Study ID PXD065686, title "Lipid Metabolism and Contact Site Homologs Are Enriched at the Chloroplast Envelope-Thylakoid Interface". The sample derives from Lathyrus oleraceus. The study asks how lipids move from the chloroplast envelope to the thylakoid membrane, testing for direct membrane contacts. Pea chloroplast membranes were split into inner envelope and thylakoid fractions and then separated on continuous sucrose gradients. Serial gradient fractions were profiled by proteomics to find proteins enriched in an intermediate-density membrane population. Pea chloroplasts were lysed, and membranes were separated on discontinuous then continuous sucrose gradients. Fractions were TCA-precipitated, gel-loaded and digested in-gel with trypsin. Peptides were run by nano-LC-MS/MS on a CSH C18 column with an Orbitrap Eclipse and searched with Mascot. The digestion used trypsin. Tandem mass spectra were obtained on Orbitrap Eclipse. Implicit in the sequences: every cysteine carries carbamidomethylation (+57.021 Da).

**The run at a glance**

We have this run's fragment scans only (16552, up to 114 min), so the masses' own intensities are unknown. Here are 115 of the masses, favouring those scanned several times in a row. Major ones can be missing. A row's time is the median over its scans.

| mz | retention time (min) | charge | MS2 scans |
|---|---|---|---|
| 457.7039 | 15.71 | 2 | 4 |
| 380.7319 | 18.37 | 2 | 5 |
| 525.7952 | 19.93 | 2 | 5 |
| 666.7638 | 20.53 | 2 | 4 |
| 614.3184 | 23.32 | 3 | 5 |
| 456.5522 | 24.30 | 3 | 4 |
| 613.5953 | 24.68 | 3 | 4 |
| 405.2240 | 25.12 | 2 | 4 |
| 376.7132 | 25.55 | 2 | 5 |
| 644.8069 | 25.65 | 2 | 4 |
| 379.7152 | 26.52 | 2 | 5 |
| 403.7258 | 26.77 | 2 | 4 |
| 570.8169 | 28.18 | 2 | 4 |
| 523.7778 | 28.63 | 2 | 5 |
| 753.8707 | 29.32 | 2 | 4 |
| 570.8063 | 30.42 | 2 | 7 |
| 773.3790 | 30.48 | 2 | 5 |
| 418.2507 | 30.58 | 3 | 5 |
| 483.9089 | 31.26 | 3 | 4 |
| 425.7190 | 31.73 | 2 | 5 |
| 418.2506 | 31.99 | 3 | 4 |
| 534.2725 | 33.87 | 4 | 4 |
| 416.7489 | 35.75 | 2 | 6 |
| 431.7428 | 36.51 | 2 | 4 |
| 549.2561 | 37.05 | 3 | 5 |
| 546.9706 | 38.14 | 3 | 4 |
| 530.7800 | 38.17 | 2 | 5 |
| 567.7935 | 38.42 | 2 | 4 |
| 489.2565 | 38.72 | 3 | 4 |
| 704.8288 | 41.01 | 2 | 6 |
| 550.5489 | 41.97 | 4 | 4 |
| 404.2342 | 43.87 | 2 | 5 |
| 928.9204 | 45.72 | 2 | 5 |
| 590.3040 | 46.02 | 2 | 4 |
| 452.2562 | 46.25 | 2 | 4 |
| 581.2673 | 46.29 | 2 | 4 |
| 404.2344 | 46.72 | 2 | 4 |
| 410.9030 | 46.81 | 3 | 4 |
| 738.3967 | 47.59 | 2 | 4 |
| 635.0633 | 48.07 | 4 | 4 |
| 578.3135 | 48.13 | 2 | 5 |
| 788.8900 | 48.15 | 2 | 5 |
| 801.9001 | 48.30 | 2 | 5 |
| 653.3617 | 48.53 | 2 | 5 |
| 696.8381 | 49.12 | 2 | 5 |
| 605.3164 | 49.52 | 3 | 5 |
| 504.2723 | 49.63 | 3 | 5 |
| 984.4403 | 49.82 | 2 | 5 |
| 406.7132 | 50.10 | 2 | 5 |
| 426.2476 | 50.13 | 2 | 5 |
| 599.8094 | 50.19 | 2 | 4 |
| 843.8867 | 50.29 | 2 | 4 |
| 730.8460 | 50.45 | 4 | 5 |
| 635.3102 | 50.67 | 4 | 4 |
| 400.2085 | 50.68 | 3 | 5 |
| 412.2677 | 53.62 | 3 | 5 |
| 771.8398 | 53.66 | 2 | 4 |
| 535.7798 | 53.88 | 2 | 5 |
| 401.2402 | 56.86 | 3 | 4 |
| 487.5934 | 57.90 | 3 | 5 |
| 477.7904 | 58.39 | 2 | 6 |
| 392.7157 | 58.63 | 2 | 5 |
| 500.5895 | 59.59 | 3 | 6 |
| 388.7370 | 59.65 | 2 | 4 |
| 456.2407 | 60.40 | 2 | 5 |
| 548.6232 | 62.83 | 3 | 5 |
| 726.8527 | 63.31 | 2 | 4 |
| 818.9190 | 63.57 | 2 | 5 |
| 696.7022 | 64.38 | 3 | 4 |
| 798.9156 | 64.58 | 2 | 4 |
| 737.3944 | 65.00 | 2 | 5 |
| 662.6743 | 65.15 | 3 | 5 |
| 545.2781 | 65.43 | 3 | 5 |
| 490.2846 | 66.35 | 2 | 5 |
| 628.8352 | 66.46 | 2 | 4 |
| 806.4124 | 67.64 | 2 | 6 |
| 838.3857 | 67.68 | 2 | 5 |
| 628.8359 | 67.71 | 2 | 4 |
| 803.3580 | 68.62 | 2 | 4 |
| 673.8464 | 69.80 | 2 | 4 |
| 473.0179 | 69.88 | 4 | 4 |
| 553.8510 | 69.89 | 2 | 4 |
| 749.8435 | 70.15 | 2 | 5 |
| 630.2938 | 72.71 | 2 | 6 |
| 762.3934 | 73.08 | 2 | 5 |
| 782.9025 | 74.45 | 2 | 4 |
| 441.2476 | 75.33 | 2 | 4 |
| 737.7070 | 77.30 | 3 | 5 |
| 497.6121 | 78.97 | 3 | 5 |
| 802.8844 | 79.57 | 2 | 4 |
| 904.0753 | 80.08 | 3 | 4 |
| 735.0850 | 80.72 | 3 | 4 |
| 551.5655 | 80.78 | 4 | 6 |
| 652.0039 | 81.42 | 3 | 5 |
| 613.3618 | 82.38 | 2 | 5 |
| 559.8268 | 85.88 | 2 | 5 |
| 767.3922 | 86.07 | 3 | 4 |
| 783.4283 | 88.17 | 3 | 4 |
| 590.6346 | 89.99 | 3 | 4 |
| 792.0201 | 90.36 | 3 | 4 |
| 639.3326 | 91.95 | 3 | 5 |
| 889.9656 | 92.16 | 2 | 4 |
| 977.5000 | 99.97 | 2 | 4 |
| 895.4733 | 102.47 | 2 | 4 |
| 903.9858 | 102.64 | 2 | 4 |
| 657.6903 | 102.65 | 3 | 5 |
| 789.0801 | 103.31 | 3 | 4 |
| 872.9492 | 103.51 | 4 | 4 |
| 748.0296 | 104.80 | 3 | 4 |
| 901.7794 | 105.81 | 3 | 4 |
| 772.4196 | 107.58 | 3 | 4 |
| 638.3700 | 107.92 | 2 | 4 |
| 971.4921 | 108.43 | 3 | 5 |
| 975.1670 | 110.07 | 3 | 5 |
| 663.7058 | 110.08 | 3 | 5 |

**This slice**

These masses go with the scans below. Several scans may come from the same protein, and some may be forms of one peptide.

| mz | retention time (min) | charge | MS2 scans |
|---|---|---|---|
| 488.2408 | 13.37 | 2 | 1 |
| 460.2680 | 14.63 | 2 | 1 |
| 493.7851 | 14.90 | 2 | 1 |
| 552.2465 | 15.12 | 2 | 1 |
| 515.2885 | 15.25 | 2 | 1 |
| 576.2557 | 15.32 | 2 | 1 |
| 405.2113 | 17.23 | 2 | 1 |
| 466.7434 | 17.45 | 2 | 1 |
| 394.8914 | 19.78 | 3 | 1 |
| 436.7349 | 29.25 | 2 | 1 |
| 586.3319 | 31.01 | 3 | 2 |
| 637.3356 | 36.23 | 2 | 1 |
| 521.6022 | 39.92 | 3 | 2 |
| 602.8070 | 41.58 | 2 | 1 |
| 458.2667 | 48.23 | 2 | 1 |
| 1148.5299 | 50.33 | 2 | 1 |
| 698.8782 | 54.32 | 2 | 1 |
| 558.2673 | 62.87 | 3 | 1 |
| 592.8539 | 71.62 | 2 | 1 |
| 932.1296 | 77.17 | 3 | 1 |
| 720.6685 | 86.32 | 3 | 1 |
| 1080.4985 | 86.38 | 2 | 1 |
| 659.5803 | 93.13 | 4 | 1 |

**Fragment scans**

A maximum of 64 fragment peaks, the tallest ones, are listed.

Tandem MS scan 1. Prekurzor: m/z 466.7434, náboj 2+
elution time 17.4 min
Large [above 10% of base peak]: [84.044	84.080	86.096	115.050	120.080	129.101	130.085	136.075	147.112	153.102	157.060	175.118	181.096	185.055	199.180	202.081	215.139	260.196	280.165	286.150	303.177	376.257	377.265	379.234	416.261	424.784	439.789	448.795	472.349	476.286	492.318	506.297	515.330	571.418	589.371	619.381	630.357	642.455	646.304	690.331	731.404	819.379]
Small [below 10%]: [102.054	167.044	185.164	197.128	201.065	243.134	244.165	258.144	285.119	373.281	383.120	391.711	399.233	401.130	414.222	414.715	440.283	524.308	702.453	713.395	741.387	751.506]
Assignments: 84.044 imm(Q-NH3) | 86.096 imm(L/I) | 175.118 y1 | 185.055 b2-NH3 | 202.081 b2 | 285.119 b3-H2O | 286.150 y2-NH3 | 303.177 y2 | 399.233 y3-NH3 | 401.130 b4-NH3 | 414.222 y7-H2O++ | 414.715 y7-NH3++ | 416.261 y3 | 515.330 y4 | 630.357 y5 | 713.395 y6-H2O | 731.404 y6
Suggested sequence: SNTDVLQR [99%]
Source protein: Glycerol-3-phosphate dehydrogenase [NAD(+)] (KIW84_022009, A0A9D5B4R2)

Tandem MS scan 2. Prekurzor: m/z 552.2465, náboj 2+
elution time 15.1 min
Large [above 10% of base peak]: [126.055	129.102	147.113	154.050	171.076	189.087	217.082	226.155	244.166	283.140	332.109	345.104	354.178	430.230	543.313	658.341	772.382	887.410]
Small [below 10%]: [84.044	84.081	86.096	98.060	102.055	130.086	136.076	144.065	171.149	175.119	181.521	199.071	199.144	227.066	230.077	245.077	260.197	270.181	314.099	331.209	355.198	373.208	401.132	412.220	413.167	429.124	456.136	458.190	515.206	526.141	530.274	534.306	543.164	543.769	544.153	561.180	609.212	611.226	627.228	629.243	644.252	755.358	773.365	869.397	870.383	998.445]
Assignments: 84.044 imm(E-H2O) | 84.081 imm(K-NH3) | 86.096 imm(L/I) | 102.055 imm(E) | 129.102 y1-H2O | 130.086 y1-NH3 | 147.113 y1 | 189.087 a2 | 199.071 b2-H2O | 217.082 b2 | 226.155 y2-H2O | 227.066 internal-ED-H2O | 230.077 internal-DN | 244.166 y2 | 245.077 internal-ED | 314.099 b3-H2O | 332.109 b3 | 345.104 internal-DND | 355.198 y3-H2O | 373.208 y3 | 412.220 y4-H2O | 429.124 b4-NH3 | 430.230 y4 | 458.190 internal-DNDI | 543.164 b5-H2O | 543.313 y5 | 544.153 b5-NH3 | 561.180 b5 | 658.341 y6 | 755.358 y7-NH3 | 772.382 y7 | 869.397 y8-H2O | 870.383 y8-NH3 | 887.410 y8 | 998.445 y9-H2O
Suggested sequence: SEDNDIGEPK [99%]
Source protein: Ascorbate transporter (KIW84_045294, A0A9D4XMV0)

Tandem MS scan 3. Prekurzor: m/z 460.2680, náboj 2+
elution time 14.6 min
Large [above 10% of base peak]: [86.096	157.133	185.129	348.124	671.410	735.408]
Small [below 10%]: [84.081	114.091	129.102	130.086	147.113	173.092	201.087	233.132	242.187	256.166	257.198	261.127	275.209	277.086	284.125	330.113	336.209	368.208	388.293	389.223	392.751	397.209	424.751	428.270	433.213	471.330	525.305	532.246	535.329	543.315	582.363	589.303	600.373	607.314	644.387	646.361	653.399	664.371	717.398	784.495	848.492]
Assignments: 84.081 imm(K-NH3) | 86.096 imm(L/I) | 129.102 y1-H2O | 130.086 y1-NH3 | 147.113 y1 | 157.133 a2 | 173.092 internal-AE-CO | 185.129 b2 | 201.087 internal-AE | 233.132 internal-M[Oxidation]L-CO | 242.187 internal-LK | 256.166 b3 | 257.198 y2-H2O | 261.127 internal-M[Oxidation]L | 275.209 y2 | 277.086 internal-EM[Oxidation] | 330.113 internal-AEM[Oxidation]-H2O | 336.209 y6-CH4SO++ | 348.124 internal-AEM[Oxidation] | 368.208 y6++ | 388.293 y3 | 389.223 internal-M[Oxidation]LK | 392.751 y7-CH4SO++ | 424.751 y7++ | 428.270 precursor-CH4SO++ | 471.330 y4-CH4SO | 532.246 b5 | 535.329 y4 | 600.373 y5-CH4SO | 646.361 y5-H2O | 664.371 y5 | 671.410 y6-CH4SO | 717.398 y6-H2O | 735.408 y6 | 784.495 y7-CH4SO | 848.492 y7
Suggested sequence: AIAEM[Oxidation]LKK [99%]
Source protein: Protein NLRC3 (KIW84_023345, A0A9D4YDX6)

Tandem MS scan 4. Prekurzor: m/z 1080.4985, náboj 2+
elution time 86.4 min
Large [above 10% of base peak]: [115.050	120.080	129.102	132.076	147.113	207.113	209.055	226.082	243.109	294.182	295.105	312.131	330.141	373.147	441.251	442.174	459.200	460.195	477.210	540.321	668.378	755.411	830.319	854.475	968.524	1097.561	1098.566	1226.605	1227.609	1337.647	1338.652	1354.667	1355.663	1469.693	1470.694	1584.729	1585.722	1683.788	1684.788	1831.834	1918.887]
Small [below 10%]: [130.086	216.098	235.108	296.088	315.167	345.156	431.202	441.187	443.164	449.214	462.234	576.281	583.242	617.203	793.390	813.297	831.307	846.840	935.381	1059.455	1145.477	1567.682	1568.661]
Assignments: 120.080 imm(F) | 129.102 y1-H2O | 130.086 y1-NH3 | 147.113 y1 | 207.113 internal-SF-CO | 216.098 internal-QS | 226.082 b2-NH3 | 235.108 internal-SF | 243.109 b2 | 294.182 y2 | 312.131 b3-H2O | 315.167 internal-VSQ | 330.141 b3 | 441.251 y3 | 449.214 a4 | 459.200 b4-H2O | 462.234 internal-QSFV | 477.210 b4 | 540.321 y4 | 576.281 b5 | 668.378 y5 | 755.411 y6 | 854.475 y7 | 968.524 y8 | 1097.561 y9 | 1098.566 y9 isotope | 1226.605 y10 | 1227.609 y10 isotope | 1337.647 y11-NH3 | 1338.652 y11-NH3 isotope | 1354.667 y11 | 1355.663 y11 isotope | 1469.693 y12 | 1567.682 y13-NH3 | 1584.729 y13 | 1683.788 y14
Suggested sequence: NQSFVDDQEENVSQVFFK [99%]
Source protein: DUF6821 domain-containing protein (KIW84_012363, A0A9D5BHD1)

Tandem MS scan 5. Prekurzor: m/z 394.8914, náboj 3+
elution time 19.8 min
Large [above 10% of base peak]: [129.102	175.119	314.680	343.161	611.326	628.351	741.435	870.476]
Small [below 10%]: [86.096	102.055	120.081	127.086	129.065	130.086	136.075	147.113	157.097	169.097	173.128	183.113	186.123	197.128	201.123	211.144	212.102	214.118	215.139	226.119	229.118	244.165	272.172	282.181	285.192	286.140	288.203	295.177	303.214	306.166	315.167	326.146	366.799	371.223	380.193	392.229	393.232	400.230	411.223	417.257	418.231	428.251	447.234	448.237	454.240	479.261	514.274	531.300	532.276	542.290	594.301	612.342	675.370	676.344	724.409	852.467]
Assignments: 86.096 imm(L/I) | 102.055 imm(E) | 129.102 a2 | 157.097 b2 | 175.119 y1 | 186.123 a3 | 201.123 internal-VE-CO | 211.144 internal-IP | 212.102 internal-PN | 214.118 b3 | 229.118 internal-VE | 286.140 internal-GVE | 295.177 b4-H2O | 303.214 y2 | 306.166 y5-NH3++ | 314.680 y5++ | 326.146 internal-PNN | 343.161 internal-GGVE | 371.223 y6++ | 400.230 y3-NH3 | 417.257 y3 | 454.240 internal-PNNK | 514.274 y4-NH3 | 531.300 y4 | 611.326 y5-NH3 | 628.351 y5 | 724.409 y6-NH3 | 741.435 y6 | 852.467 y7-H2O | 870.476 y7
Suggested sequence: VGGVEIPNNKR [99%]
Source protein: Ribosomal 40S subunit protein S13 (KIW84_053920, A0A9D4WRP5)

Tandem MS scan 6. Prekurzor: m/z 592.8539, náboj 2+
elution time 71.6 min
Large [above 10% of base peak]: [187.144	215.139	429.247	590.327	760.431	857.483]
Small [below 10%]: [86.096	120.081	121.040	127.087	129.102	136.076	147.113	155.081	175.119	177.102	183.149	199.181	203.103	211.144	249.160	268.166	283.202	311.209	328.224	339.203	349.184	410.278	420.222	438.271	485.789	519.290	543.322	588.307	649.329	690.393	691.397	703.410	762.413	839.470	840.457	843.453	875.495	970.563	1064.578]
Assignments: 86.096 imm(L/I) | 127.087 internal-PG-CO | 155.081 internal-PG | 175.119 y1 | 183.149 internal-IP-CO | 187.144 a2 | 211.144 internal-IP | 215.139 b2 | 268.166 internal-IPG | 328.224 b3 | 339.203 internal-PGLA | 349.184 y3 | 420.222 y4 | 429.247 y9++ | 438.271 internal-PGLAV | 485.789 y10++ | 519.290 y5 | 590.327 y6 | 703.410 y7 | 760.431 y8 | 839.470 y9-H2O | 840.457 y9-NH3 | 857.483 y9 | 970.563 y10
Suggested sequence: TLIPGLAVASSR [99%]
Source protein: Protein TAB2 chloroplastic (KIW84_055830, A0A9D4X182)

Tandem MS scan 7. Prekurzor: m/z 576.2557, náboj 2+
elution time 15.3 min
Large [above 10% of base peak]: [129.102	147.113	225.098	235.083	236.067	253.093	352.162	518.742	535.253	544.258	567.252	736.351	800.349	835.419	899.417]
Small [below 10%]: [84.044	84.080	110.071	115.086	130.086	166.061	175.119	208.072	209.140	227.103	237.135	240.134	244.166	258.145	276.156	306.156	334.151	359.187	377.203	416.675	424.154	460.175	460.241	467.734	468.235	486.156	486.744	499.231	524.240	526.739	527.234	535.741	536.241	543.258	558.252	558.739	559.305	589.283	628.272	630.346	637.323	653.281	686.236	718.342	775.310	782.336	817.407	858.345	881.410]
Assignments: 84.044 imm(E-H2O) | 84.080 imm(K-NH3) | 110.071 imm(H) | 129.102 y1-H2O | 130.086 y1-NH3 | 147.113 y1 | 209.140 internal-HV-CO | 225.098 a2 | 235.083 b2-H2O | 237.135 internal-HV | 253.093 b2 | 258.145 y2-H2O | 276.156 y2 | 334.151 b3-H2O | 352.162 b3 | 377.203 y3 | 424.154 internal-FEM[Oxidation] | 460.241 y4-CH4SO | 486.744 y8-CH4SO++ | 499.231 b4 | 518.742 y8++ | 524.240 y4 | 544.258 precursor-CH4SO++ | 567.252 precursor-H2O++ | 589.283 y5-CH4SO | 628.272 b5 | 653.281 y5 | 736.351 y6-CH4SO | 775.310 b6 | 782.336 y6-H2O | 800.349 y6 | 835.419 y7-CH4SO | 858.345 b7-H2O | 881.410 y7-H2O | 899.417 y7
Suggested sequence: DHVFEM[Oxidation]TEK [99%]
Source protein: Protein NLRC3 (KIW84_023345, A0A9D4YDX6)

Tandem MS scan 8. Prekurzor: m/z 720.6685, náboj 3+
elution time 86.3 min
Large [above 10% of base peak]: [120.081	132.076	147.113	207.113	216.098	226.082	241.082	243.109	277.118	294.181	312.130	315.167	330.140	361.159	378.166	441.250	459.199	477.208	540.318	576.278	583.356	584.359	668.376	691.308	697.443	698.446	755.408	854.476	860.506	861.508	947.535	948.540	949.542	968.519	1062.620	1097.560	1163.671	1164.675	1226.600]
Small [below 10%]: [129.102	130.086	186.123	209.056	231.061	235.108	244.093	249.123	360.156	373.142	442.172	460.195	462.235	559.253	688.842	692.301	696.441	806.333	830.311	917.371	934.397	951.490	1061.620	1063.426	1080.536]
The same neutral mass as scan 4, at another charge and at about the same time. Recurring here: scan 4's y3, y4, y5, y6, y7, y8, y9 and y10.
Assignments: 120.081 imm(F) | 129.102 y1-H2O | 130.086 y1-NH3 | 147.113 y1 | 207.113 internal-SF-CO | 216.098 internal-QS | 226.082 b2-NH3 | 231.061 internal-DD | 235.108 internal-SF | 243.109 b2 | 244.093 internal-DQ | 294.181 y2 | 312.130 b3-H2O | 315.167 internal-VSQ | 330.140 b3 | 441.250 y3 | 459.199 b4-H2O | 462.235 internal-QSFV | 477.208 b4 | 540.318 y4 | 559.253 b5-NH3 | 576.278 b5 | 668.376 y5 | 691.308 b6 | 755.408 y6 | 806.333 b7 | 854.476 y7 | 917.371 b8-NH3 | 934.397 b8 | 951.490 y8-NH3 | 968.519 y8 | 1063.426 b9 | 1080.536 y9-NH3 | 1097.560 y9 | 1226.600 y10
Suggested sequence: NQSFVDDQEENVSQVFFK [99%]
Source protein: DUF6821 domain-containing protein (KIW84_012363, A0A9D5BHD1)

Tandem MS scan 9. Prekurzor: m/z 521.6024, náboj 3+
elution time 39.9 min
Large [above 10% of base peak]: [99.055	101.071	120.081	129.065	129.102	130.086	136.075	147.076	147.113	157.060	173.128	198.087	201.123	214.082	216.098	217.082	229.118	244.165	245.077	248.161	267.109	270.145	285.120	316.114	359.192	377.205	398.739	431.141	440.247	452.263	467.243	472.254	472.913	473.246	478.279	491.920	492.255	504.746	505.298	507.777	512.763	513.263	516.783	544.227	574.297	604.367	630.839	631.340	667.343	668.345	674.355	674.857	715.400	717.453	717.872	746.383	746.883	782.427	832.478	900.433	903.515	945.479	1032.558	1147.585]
Assignments: 101.071 a2 | 129.065 b2 | 129.102 y1-H2O | 130.086 y1-NH3 | 147.113 y1 | 173.128 internal-SI-CO | 198.087 b3-H2O | 201.123 internal-SI | 216.098 b3 | 217.082 internal-DE-CO | 229.118 internal-ID | 245.077 internal-DE | 248.161 y2 | 285.120 b4-H2O | 316.114 internal-DEA | 359.192 y3-H2O | 377.205 y3 | 431.141 internal-DEAD | 452.263 y8++ | 505.298 y4 | 507.777 y9-H2O++ | 516.783 y9++ | 574.297 y10++ | 604.367 y5 | 630.839 y11++ | 631.340 y11++ isotope | 674.355 y12++ | 674.857 y12++ isotope | 717.453 y6 | 717.872 y13++ | 746.383 y14++ | 746.883 y14++ isotope | 832.478 y7 | 903.515 y8 | 1032.558 y9 | 1147.585 y10
Suggested sequence: AGSSIDEADIVKETK [99%]
Source protein: Translation elongation factor P/YeiP central domain-containing protein (KIW84_033927, A0A9D4Y1D4)

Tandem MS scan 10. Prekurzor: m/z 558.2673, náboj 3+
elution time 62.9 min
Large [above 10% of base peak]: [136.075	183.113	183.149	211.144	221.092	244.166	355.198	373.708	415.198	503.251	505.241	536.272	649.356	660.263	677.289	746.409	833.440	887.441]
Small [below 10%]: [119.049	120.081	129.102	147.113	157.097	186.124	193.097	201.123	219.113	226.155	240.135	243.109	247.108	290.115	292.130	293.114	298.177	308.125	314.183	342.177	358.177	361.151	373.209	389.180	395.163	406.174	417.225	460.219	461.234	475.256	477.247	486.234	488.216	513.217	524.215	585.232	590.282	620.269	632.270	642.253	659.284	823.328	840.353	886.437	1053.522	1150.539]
Assignments: 129.102 y1-H2O | 136.075 imm(Y) | 147.113 y1 | 183.149 internal-PI-CO | 193.097 a2 | 211.144 internal-PI | 221.092 b2 | 226.155 y2-H2O | 243.109 internal-GAN | 244.166 y2 | 290.115 internal-GYS-H2O | 292.130 b3 | 293.114 internal-YE | 298.177 internal-SPI | 308.125 internal-GYS | 342.177 internal-GANV | 355.198 y3-H2O | 373.209 y3 | 373.708 y6++ | 406.174 b4 | 417.225 y7++ | 477.247 a5 | 488.216 b5-NH3 | 503.251 internal-PIYE | 505.241 b5 | 536.272 y4 | 620.269 b6 | 649.356 y5 | 659.284 b7-H2O | 660.263 b7-NH3 | 677.289 b7 | 746.409 y6 | 823.328 b8-NH3 | 833.440 y7 | 840.353 b8 | 1053.522 y9 | 1150.539 y10-H2O
Suggested sequence: YGANVDGYSPIYEPK [99%]
Source protein: Photosystem II 10 kDa polypeptide, chloroplastic (KIW84_010153, A0A9D5BDU1)

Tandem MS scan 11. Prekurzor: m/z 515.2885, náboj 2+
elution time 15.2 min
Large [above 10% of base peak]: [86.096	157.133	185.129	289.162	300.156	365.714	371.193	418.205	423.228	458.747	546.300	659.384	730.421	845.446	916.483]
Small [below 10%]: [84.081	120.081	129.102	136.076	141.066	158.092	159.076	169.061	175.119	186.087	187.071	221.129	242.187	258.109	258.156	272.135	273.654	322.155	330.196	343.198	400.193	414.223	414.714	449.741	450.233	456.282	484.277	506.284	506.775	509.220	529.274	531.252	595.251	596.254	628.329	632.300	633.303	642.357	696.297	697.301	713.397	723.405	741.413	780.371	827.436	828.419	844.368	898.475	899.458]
Assignments: 84.081 imm(K-NH3) | 86.096 imm(L/I) | 157.133 a2 | 158.092 y1-NH3 | 159.076 internal-AD-CO | 175.119 y1 | 185.129 b2 | 187.071 internal-AD | 242.187 internal-LK | 258.109 internal-ADA | 272.135 y2-NH3 | 273.654 y4++ | 289.162 y2 | 300.156 b3 | 330.196 y5++ | 343.198 a4 | 365.714 y6++ | 371.193 b4 | 400.193 y3-H2O | 414.223 y7-H2O++ | 414.714 y7-NH3++ | 418.205 y3 | 423.228 y7++ | 449.741 y8-H2O++ | 450.233 y8-NH3++ | 456.282 a5 | 458.747 y8++ | 484.277 b5 | 506.284 precursor-H2O++ | 506.775 precursor-NH3++ | 529.274 y4-NH3 | 546.300 y4 | 642.357 y5-NH3 | 659.384 y5 | 713.397 y6-NH3 | 723.405 b7-H2O | 730.421 y6 | 741.413 b7 | 827.436 y7-H2O | 828.419 y7-NH3 | 845.446 y7 | 898.475 y8-H2O | 899.458 y8-NH3 | 916.483 y8
Suggested sequence: IADALKENR [99%]
Source protein: Protein NLRC3 (KIW84_023345, A0A9D4YDX6)

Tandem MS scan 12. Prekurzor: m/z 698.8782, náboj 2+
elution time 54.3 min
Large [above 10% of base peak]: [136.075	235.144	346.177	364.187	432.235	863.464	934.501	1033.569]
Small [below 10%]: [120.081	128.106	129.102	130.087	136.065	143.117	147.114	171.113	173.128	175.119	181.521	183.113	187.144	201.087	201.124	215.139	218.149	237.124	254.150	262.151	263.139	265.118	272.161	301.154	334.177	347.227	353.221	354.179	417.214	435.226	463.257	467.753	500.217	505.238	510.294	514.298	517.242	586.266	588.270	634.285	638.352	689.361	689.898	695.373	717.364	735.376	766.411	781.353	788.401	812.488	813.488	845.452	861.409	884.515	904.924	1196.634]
Assignments: 129.102 y1-H2O | 130.087 y1-NH3 | 136.075 imm(Y) | 143.117 internal-VA-CO | 147.114 y1 | 171.113 internal-VA | 173.128 a2 | 183.113 b2-H2O | 201.124 b2 | 235.144 internal-YV-CO | 237.124 internal-TY-CO | 263.139 internal-YV | 265.118 internal-TY | 334.177 internal-YVA | 346.177 b3-H2O | 347.227 y3 | 354.179 internal-PAGQ | 364.187 b3 | 432.235 y8++ | 435.226 internal-TYVA | 463.257 b4 | 467.753 y9++ | 510.294 y4 | 517.242 internal-PAGQY | 638.352 y5 | 695.373 y6 | 766.411 y7 | 845.452 y8-H2O | 863.464 y8 | 934.501 y9 | 1033.569 y10 | 1196.634 y11
Suggested sequence: VTYVAPAGQYSLK [99%]
Source protein: V-type proton ATPase catalytic subunit A (KIW84_076861, A0A9D4VYX9)

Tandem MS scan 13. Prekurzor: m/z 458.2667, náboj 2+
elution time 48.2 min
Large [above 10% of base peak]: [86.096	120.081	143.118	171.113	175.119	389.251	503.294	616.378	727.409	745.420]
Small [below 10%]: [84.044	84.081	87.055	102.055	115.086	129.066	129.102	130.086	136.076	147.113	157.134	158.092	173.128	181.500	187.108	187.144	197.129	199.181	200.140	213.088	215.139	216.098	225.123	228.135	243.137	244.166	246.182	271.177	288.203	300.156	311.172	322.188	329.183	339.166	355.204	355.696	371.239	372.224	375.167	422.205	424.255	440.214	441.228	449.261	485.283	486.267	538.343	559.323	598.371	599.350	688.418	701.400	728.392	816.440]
Assignments: 84.044 imm(E-H2O) | 86.096 imm(L/I) | 87.055 imm(N) | 102.055 imm(E) | 143.118 a2 | 158.092 y1-NH3 | 171.113 b2 | 175.119 y1 | 187.144 internal-TL-CO | 197.129 internal-TL-H2O | 200.140 internal-LN-CO | 215.139 internal-TL | 216.098 internal-NT | 228.135 internal-LN | 271.177 y2-NH3 | 288.203 y2 | 300.156 b3 | 311.172 internal-LNT-H2O | 329.183 internal-LNT | 371.239 y3-H2O | 372.224 y3-NH3 | 389.251 y3 | 449.261 precursor-H2O++ | 485.283 y4-H2O | 486.267 y4-NH3 | 503.294 y4 | 598.371 y5-H2O | 599.350 y5-NH3 | 616.378 y5 | 727.409 y6-H2O | 728.392 y6-NH3 | 745.420 y6
Suggested sequence: GLELNTLR [99%]
Source protein: Glycerol-3-phosphate dehydrogenase [NAD(+)] (KIW84_022009, A0A9D5B4R2)

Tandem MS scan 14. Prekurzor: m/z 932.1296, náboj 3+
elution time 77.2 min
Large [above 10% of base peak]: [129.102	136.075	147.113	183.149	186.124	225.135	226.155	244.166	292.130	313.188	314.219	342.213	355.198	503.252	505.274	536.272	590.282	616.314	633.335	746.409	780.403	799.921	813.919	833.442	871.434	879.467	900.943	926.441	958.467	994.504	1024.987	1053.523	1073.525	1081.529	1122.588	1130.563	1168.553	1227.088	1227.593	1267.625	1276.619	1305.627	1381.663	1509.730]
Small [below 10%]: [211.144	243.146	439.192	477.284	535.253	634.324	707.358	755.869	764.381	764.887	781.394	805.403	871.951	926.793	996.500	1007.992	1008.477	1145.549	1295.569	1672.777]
Relative to scan 10, this peptide measures about 1121.59 Da heavier. Shared peaks include scan 10's y1, y2, y4, y6, y7 and y9.
Assignments: 129.102 y1-H2O | 136.075 imm(Y) | 147.113 y1 | 183.149 internal-PI-CO | 186.124 b2 | 211.144 internal-PI | 225.135 b3-H2O | 226.155 y2-H2O | 243.146 b3 | 244.166 y2 | 292.130 internal-YQ | 314.219 a4 | 342.213 b4 | 355.198 y3-H2O | 477.284 a5 | 503.252 internal-PIYE | 505.274 b5 | 536.272 y4 | 616.314 b6-NH3 | 633.335 b6 | 707.358 b13++ | 746.409 y6 | 755.869 b14-NH3++ | 764.381 b14++ | 764.887 b14++ isotope | 780.403 b7 | 805.403 b15-NH3++ | 813.919 b15++ | 833.442 y7 | 871.434 b16++ | 879.467 b8 | 900.943 y16++ | 926.441 precursor-NH3+++ | 958.467 y17++ | 994.504 b9 | 996.500 y8 | 1007.992 y18++ | 1024.987 b19++ | 1053.523 y9 | 1073.525 b20++ | 1081.529 y19++ | 1122.588 b10 | 1145.549 y20++ | 1168.553 y10 | 1227.088 y21++ | 1227.593 y21++ isotope | 1267.625 y11 | 1276.619 y22++ | 1381.663 y12 | 1509.730 y14 | 1672.777 y15
Suggested sequence: GKGVYQFVDKYGANVDGYSPIYEPK [99%]
Source protein: Photosystem II 10 kDa polypeptide, chloroplastic (KIW84_010153, A0A9D5BDU1)

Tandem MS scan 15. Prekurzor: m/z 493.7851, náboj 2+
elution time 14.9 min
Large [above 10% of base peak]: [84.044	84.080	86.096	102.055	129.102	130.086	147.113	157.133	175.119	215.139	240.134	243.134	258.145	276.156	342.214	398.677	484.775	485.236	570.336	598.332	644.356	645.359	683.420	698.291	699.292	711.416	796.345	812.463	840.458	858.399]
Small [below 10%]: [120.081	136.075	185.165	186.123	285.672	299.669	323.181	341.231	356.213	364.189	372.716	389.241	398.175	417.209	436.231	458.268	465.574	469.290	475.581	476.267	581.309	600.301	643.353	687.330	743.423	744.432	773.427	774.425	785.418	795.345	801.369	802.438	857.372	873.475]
Assignments: 84.044 imm(E-H2O) | 84.080 imm(K-NH3) | 86.096 imm(L/I) | 102.055 imm(E) | 129.102 y1-H2O | 130.086 y1-NH3 | 147.113 y1 | 157.133 a2 | 215.139 internal-EL-CO | 243.134 internal-EL | 258.145 y2-H2O | 276.156 y2 | 299.669 b5++ | 341.231 b3 | 356.213 b6++ | 389.241 y3 | 458.268 y7++ | 469.290 b4 | 484.775 precursor-H2O++ | 570.336 a5 | 581.309 b5-NH3 | 598.332 b5 | 683.420 a6 | 711.416 b6 | 785.418 y6-NH3 | 802.438 y6 | 812.463 a7 | 840.458 b7
Suggested sequence: ALRQELEK [99%]
Source protein: DUF1499 domain-containing protein (KIW84_076473, A0A9D4VWN0)

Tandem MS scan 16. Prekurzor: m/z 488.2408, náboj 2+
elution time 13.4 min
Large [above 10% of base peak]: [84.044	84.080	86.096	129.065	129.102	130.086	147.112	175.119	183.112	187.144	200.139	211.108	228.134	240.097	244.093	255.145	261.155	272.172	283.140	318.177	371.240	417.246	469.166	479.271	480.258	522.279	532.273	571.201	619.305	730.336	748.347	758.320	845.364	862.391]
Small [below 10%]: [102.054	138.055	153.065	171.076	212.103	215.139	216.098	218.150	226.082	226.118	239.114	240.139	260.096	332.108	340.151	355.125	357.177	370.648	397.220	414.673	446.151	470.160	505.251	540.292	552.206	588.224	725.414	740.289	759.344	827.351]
Assignments: 84.044 imm(E-H2O) | 84.080 imm(K-NH3) | 86.096 imm(L/I) | 102.054 imm(E) | 129.102 y1-H2O | 130.086 y1-NH3 | 147.112 y1 | 200.139 a2 | 211.108 b2-NH3 | 216.098 internal-NE-CO | 226.082 internal-NE-H2O | 228.134 b2 | 244.093 internal-NE | 261.155 y2 | 318.177 y3 | 332.108 internal-ESD | 340.151 b3-NH3 | 357.177 b3 | 417.246 y4 | 446.151 internal-NESD | 532.273 y5 | 619.305 y6 | 730.336 y7-H2O | 748.347 y7 | 845.364 y8-NH3 | 862.391 y8
Suggested sequence: LNESDVGNK [99%]
Source protein: Translation elongation factor P/YeiP central domain-containing protein (KIW84_033927, A0A9D4Y1D4)

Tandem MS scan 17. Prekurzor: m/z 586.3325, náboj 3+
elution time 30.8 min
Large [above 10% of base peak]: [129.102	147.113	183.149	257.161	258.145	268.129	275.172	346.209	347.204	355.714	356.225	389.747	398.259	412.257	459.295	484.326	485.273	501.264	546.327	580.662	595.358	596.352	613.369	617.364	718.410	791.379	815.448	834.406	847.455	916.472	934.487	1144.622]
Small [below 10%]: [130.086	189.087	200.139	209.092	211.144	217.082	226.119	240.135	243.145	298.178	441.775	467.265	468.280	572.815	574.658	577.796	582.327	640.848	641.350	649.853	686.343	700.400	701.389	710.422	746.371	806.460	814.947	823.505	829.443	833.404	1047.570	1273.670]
Assignments: 129.102 y1-H2O | 130.086 y1-NH3 | 147.113 y1 | 183.149 internal-PI-CO | 189.087 internal-SE-CO | 211.144 internal-PI | 217.082 internal-SE | 226.119 b2-NH3 | 243.145 b2 | 257.161 y2-H2O | 258.145 y2-NH3 | 275.172 y2 | 298.178 internal-PIS | 346.209 y3 | 347.204 b6-NH3++ | 355.714 b6++ | 412.257 b7++ | 459.295 y4 | 468.280 internal-LKEP | 484.326 b4 | 485.273 internal-NLKE | 546.327 y5 | 572.815 y11++ | 580.662 precursor-NH3+++ | 595.358 b5-H2O | 613.369 b5 | 617.364 y6 | 640.848 b12-H2O++ | 641.350 b12-H2O++ isotope | 649.853 b12++ | 700.400 y7-H2O | 701.389 y13++ | 710.422 b6 | 718.410 y7 | 814.947 y15++ | 815.448 y15++ isotope | 823.505 b7 | 829.443 y8-H2O | 847.455 y8 | 916.472 y9-H2O | 934.487 y9 | 1047.570 y10 | 1144.622 y11 | 1273.670 y12
Suggested sequence: KNLKEPISETASLAQK [99%]
Source protein: Transmembrane protein (KIW84_071498, A0A9D4ZTS6)

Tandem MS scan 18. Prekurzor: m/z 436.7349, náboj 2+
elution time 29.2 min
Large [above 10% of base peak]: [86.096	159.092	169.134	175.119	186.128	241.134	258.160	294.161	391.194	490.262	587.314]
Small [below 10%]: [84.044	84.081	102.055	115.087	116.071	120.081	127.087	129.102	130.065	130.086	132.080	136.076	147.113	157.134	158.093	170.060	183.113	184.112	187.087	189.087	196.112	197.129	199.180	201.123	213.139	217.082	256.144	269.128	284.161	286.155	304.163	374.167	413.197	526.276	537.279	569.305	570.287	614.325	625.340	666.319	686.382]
Assignments: 84.044 imm(E-H2O) | 102.055 imm(E) | 158.093 y1-NH3 | 159.092 imm(W) | 169.134 internal-VP-CO | 175.119 y1 | 189.087 internal-SE-CO | 197.129 internal-VP | 217.082 internal-SE | 258.160 a2 | 284.161 internal-PVS | 286.155 b2 | 294.161 y5++ | 304.163 y2 | 374.167 y3-NH3 | 391.194 y3 | 490.262 y4 | 569.305 b5 | 570.287 y5-NH3 | 587.314 y5 | 686.382 y6
Suggested sequence: WVPVSER [99%]
Source protein: Ascorbate transporter (KIW84_045294, A0A9D4XMV0)

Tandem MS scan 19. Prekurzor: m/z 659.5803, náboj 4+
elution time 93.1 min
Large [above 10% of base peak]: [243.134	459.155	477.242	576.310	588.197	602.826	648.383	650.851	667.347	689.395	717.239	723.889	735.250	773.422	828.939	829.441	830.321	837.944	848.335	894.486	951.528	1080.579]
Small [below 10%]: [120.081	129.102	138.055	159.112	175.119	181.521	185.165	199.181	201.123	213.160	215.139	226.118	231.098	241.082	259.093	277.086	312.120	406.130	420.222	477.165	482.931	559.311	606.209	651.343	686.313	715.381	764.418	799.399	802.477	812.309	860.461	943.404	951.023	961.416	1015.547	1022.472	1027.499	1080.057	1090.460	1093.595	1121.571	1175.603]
Assignments: 120.081 imm(F) | 175.119 y1 | 185.165 internal-VI-CO | 213.160 internal-VI | 215.139 internal-EL-CO | 231.098 a2 | 241.082 b2-H2O | 243.134 internal-EL | 259.093 b2 | 277.086 internal-M[Oxidation]E | 312.120 b3-H2O | 406.130 internal-M[Oxidation]EE | 459.155 b4-H2O | 477.165 b4 | 482.931 y12+++ | 559.311 y9++ | 588.197 b5-H2O | 602.826 y10++ | 606.209 b5 | 648.383 y5 | 667.347 y11++ | 715.381 y12-NH3++ | 717.239 b6-H2O | 723.889 y12++ | 735.250 b6 | 764.418 y13-H2O++ | 773.422 y13++ | 828.939 y14-H2O++ | 829.441 y14-H2O++ isotope | 830.321 b7-H2O | 837.944 y14++ | 848.335 b7 | 860.461 y7 | 894.486 y15++ | 943.404 b8-H2O | 951.023 y16++ | 951.528 y16++ isotope | 961.416 b8 | 1015.547 y17++ | 1090.460 b9
Suggested sequence: EEAM[Oxidation]EELIEVIESTRPDKFTPR [99%]
Source protein: DUF1499 domain-containing protein (KIW84_076473, A0A9D4VWN0)

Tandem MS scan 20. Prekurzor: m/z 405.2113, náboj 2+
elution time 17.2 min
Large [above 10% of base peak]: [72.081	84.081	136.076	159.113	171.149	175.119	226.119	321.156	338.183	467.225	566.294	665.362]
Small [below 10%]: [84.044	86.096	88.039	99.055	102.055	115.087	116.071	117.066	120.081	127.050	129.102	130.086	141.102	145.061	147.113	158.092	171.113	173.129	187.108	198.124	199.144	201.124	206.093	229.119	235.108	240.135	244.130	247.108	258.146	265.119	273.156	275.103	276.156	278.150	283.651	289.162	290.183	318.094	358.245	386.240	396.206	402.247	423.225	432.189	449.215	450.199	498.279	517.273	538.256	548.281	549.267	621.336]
Assignments: 72.081 imm(V) | 84.044 imm(E-H2O) | 102.055 imm(E) | 117.066 a2 | 127.050 b2-H2O | 136.076 imm(Y) | 145.061 b2 | 158.092 y1-NH3 | 159.113 internal-SV-CO | 171.149 internal-VV-CO | 175.119 y1 | 187.108 internal-SV | 199.144 internal-VV | 201.124 internal-VE-CO | 226.119 b3-H2O | 229.119 internal-VE | 244.130 b3 | 283.651 y4++ | 321.156 y2-NH3 | 338.183 y2 | 396.206 precursor-H2O++ | 449.215 y3-H2O | 450.199 y3-NH3 | 467.225 y3 | 548.281 y4-H2O | 549.267 y4-NH3 | 566.294 y4 | 665.362 y5
Suggested sequence: GSVVEYR [99%]
Source protein: DUF1499 domain-containing protein (KIW84_076473, A0A9D4VWN0)

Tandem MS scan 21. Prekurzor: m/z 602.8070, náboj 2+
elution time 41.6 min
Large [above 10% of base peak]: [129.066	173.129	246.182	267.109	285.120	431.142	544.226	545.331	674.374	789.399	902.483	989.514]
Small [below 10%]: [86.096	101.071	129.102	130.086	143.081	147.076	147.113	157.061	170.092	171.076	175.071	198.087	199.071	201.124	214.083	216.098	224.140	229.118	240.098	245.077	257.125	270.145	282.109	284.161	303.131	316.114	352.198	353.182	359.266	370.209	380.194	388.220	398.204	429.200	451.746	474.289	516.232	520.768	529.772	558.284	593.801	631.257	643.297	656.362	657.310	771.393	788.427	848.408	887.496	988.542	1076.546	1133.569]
Relative to scan 9, this peptide measures about 358.19 Da lighter. Shared peaks include that scan's b2, b3 and y1. Shifted by that mass: that scan's y5 to 246.182 (y2 here), y6 to 359.266 (y3 here), y7 to 474.289 (y4 here), y8 to 545.331 (y5 here), y9 to 674.374 (y6 here).
Assignments: 86.096 imm(L/I) | 101.071 a2 | 129.066 b2 | 129.102 y1-H2O | 130.086 y1-NH3 | 147.076 internal-SS-CO | 147.113 y1 | 157.061 internal-SS-H2O | 173.129 internal-SI-CO | 175.071 internal-SS | 198.087 b3-H2O | 201.124 internal-SI | 216.098 b3 | 229.118 internal-ID | 245.077 internal-DE | 246.182 y2 | 285.120 b4-H2O | 303.131 b4 | 316.114 internal-DEA | 359.266 y3 | 398.204 b5-H2O | 429.200 internal-IDEA | 431.142 internal-DEAD | 451.746 y8++ | 474.289 y4 | 529.772 y10-H2O++ | 545.331 y5 | 558.284 y11-H2O++ | 593.801 precursor-H2O++ | 656.362 y6-H2O | 674.374 y6 | 771.393 y7-H2O | 789.399 y7 | 902.483 y8 | 989.514 y9 | 1076.546 y10 | 1133.569 y11
Suggested sequence: AGSSIDEADIVK [99%]
Source protein: Translation elongation factor P/YeiP central domain-containing protein (KIW84_033927, A0A9D4Y1D4)

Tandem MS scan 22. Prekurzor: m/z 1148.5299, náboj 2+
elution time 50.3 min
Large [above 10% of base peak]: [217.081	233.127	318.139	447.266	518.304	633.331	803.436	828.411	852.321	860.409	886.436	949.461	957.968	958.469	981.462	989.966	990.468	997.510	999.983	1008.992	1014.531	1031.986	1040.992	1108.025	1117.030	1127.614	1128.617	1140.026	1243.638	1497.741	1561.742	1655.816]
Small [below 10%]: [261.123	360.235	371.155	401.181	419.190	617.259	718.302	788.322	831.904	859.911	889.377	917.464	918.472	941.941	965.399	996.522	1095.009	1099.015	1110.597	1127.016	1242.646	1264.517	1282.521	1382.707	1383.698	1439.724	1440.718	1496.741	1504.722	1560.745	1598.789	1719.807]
Assignments: 217.081 b2 | 360.235 y3 | 419.190 internal-TPYG | 447.266 y4 | 518.304 y5 | 617.259 b6-H2O | 633.331 y6 | 718.302 b7-H2O | 803.436 y8 | 859.911 y18++ | 957.968 y20-CH4SO++ | 981.462 y20-NH3++ | 989.966 y20++ | 996.522 y10-H2O | 997.510 y10-NH3 | 1014.531 y10 | 1031.986 y21-NH3++ | 1110.597 y11-NH3 | 1127.614 y11 | 1128.617 y11 isotope | 1242.646 y12 | 1243.638 y12 isotope | 1264.517 b13-H2O | 1282.521 b13 | 1382.707 y14-CH4SO | 1439.724 y15-CH4SO | 1440.718 y15-CH4SO isotope | 1496.741 y16-CH4SO | 1560.745 y16 | 1561.742 y16 isotope
Suggested sequence: TDTPYGTGGGM[Oxidation]DLPNGLDASGRK [99%]
Source protein: Photosystem II 10 kDa polypeptide, chloroplastic (KIW84_010153, A0A9D5BDU1)

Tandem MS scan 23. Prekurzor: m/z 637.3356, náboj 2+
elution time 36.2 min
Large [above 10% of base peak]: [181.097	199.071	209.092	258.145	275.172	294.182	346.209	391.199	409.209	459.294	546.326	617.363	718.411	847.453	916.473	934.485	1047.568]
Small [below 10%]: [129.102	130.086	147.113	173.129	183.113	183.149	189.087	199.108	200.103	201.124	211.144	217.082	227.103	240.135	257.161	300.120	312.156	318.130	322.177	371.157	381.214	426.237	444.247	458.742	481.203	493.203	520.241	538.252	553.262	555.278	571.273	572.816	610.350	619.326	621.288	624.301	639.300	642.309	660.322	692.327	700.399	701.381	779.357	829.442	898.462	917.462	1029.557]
Relative to scan 17, this peptide measures about 483.32 Da lighter. The peaks in common include that scan's y4, y5, y6, y7, y8, y9, y10 and y11++. Shifted by that mass: that scan's b6 to 227.103 (b2 here).
Assignments: 129.102 y1-H2O | 130.086 y1-NH3 | 147.113 y1 | 173.129 internal-IS-CO | 183.113 internal-IS-H2O | 183.149 internal-PI-CO | 189.087 internal-SE-CO | 199.071 internal-SE-H2O | 199.108 a2 | 200.103 internal-AQ | 201.124 internal-IS | 209.092 b2-H2O | 211.144 internal-PI | 217.082 internal-SE | 227.103 b2 | 257.161 y2-H2O | 258.145 y2-NH3 | 275.172 y2 | 300.120 internal-SET-H2O | 318.130 internal-SET | 322.177 b3-H2O | 346.209 y3 | 409.209 b4-H2O | 458.742 y9-H2O++ | 459.294 y4 | 538.252 b5-H2O | 546.326 y5 | 572.816 y11++ | 617.363 y6 | 639.300 b6-H2O | 700.399 y7-H2O | 701.381 y7-NH3 | 718.411 y7 | 829.442 y8-H2O | 847.453 y8 | 916.473 y9-H2O | 917.462 y9-NH3 | 934.485 y9 | 1029.557 y10-H2O | 1047.568 y10
Suggested sequence: EPISETASLAQK [99%]
Source protein: Transmembrane protein (KIW84_071498, A0A9D4ZTS6)

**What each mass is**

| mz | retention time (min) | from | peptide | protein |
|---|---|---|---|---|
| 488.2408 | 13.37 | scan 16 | LNESDVGNK | Translation elongation factor P/YeiP central domain-containing protein (A0A9D4Y1D4) |
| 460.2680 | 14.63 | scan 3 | AIAEM[Oxidation]LKK | Protein NLRC3 (A0A9D4YDX6) |
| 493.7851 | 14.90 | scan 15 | ALRQELEK | DUF1499 domain-containing protein (A0A9D4VWN0) |
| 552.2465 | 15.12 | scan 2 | SEDNDIGEPK | Ascorbate transporter (A0A9D4XMV0) |
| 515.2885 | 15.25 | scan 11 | IADALKENR | Protein NLRC3 (A0A9D4YDX6) |
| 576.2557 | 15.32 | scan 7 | DHVFEM[Oxidation]TEK | Protein NLRC3 (A0A9D4YDX6) |
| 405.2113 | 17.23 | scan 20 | GSVVEYR | DUF1499 domain-containing protein (A0A9D4VWN0) |
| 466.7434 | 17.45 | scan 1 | SNTDVLQR | Glycerol-3-phosphate dehydrogenase [NAD(+)] (A0A9D5B4R2) |
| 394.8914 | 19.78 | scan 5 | VGGVEIPNNKR | Ribosomal 40S subunit protein S13 (A0A9D4WRP5) |
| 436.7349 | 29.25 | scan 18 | WVPVSER | Ascorbate transporter (A0A9D4XMV0) |
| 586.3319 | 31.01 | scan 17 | KNLKEPISETASLAQK | Transmembrane protein (A0A9D4ZTS6) |
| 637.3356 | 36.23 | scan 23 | EPISETASLAQK | Transmembrane protein (A0A9D4ZTS6) |
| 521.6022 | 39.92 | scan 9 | AGSSIDEADIVKETK | Translation elongation factor P/YeiP central domain-containing protein (A0A9D4Y1D4) |
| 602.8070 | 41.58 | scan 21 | AGSSIDEADIVK | Translation elongation factor P/YeiP central domain-containing protein (A0A9D4Y1D4) |
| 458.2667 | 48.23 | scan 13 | GLELNTLR | Glycerol-3-phosphate dehydrogenase [NAD(+)] (A0A9D5B4R2) |
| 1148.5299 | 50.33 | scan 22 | TDTPYGTGGGM[Oxidation]DLPNGLDASGRK | Photosystem II 10 kDa polypeptide, chloroplastic (A0A9D5BDU1) |
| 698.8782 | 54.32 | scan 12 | VTYVAPAGQYSLK | V-type proton ATPase catalytic subunit A (A0A9D4VYX9) |
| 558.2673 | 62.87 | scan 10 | YGANVDGYSPIYEPK | Photosystem II 10 kDa polypeptide, chloroplastic (A0A9D5BDU1) |
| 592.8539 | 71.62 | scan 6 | TLIPGLAVASSR | Protein TAB2 chloroplastic (A0A9D4X182) |
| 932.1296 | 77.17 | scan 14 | GKGVYQFVDKYGANVDGYSPIYEPK | Photosystem II 10 kDa polypeptide, chloroplastic (A0A9D5BDU1) |
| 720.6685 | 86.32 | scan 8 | NQSFVDDQEENVSQVFFK | DUF6821 domain-containing protein (A0A9D5BHD1) |
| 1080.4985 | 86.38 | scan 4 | NQSFVDDQEENVSQVFFK | DUF6821 domain-containing protein (A0A9D5BHD1) |
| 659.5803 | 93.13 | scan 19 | EEAM[Oxidation]EELIEVIESTRPDKFTPR | DUF1499 domain-containing protein (A0A9D4VWN0) |

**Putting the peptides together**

- Scans 1 and 13: 2 peptides of Glycerol-3-phosphate dehydrogenase [NAD(+)] (KIW84_022009, A0A9D5B4R2). These scans cover residues 114-121 and 230-237 of its 455 residues.
- Scans 2 and 18: 2 peptides of Ascorbate transporter (KIW84_045294, A0A9D4XMV0). These scans cover residues 136-145 and 298-304 of its 588 residues.
- Scans 3, 7 and 11: 3 peptides of Protein NLRC3 (KIW84_023345, A0A9D4YDX6). These scans cover residues 277-284, 419-427 and 595-603 of its 609 residues.
- Scans 9, 16 and 21: 3 peptides of Translation elongation factor P/YeiP central domain-containing protein (KIW84_033927, A0A9D4Y1D4). These scans cover residues 105-119 and 142-150 of its 214 residues.
- Scans 10, 14 and 22: 3 peptides of Photosystem II 10 kDa polypeptide, chloroplastic (KIW84_010153, A0A9D5BDU1). These scans cover residues 45-67 and 70-94 of its 210 residues.
- Scans 15, 19 and 20: 3 peptides of DUF1499 domain-containing protein (KIW84_076473, A0A9D4VWN0). These scans cover residues 127-148, 181-187 and 206-213 of its 222 residues.
- Scans 17 and 23: 2 peptides of Transmembrane protein (KIW84_071498, A0A9D4ZTS6). These scans cover residues 182-197 of its 262 residues.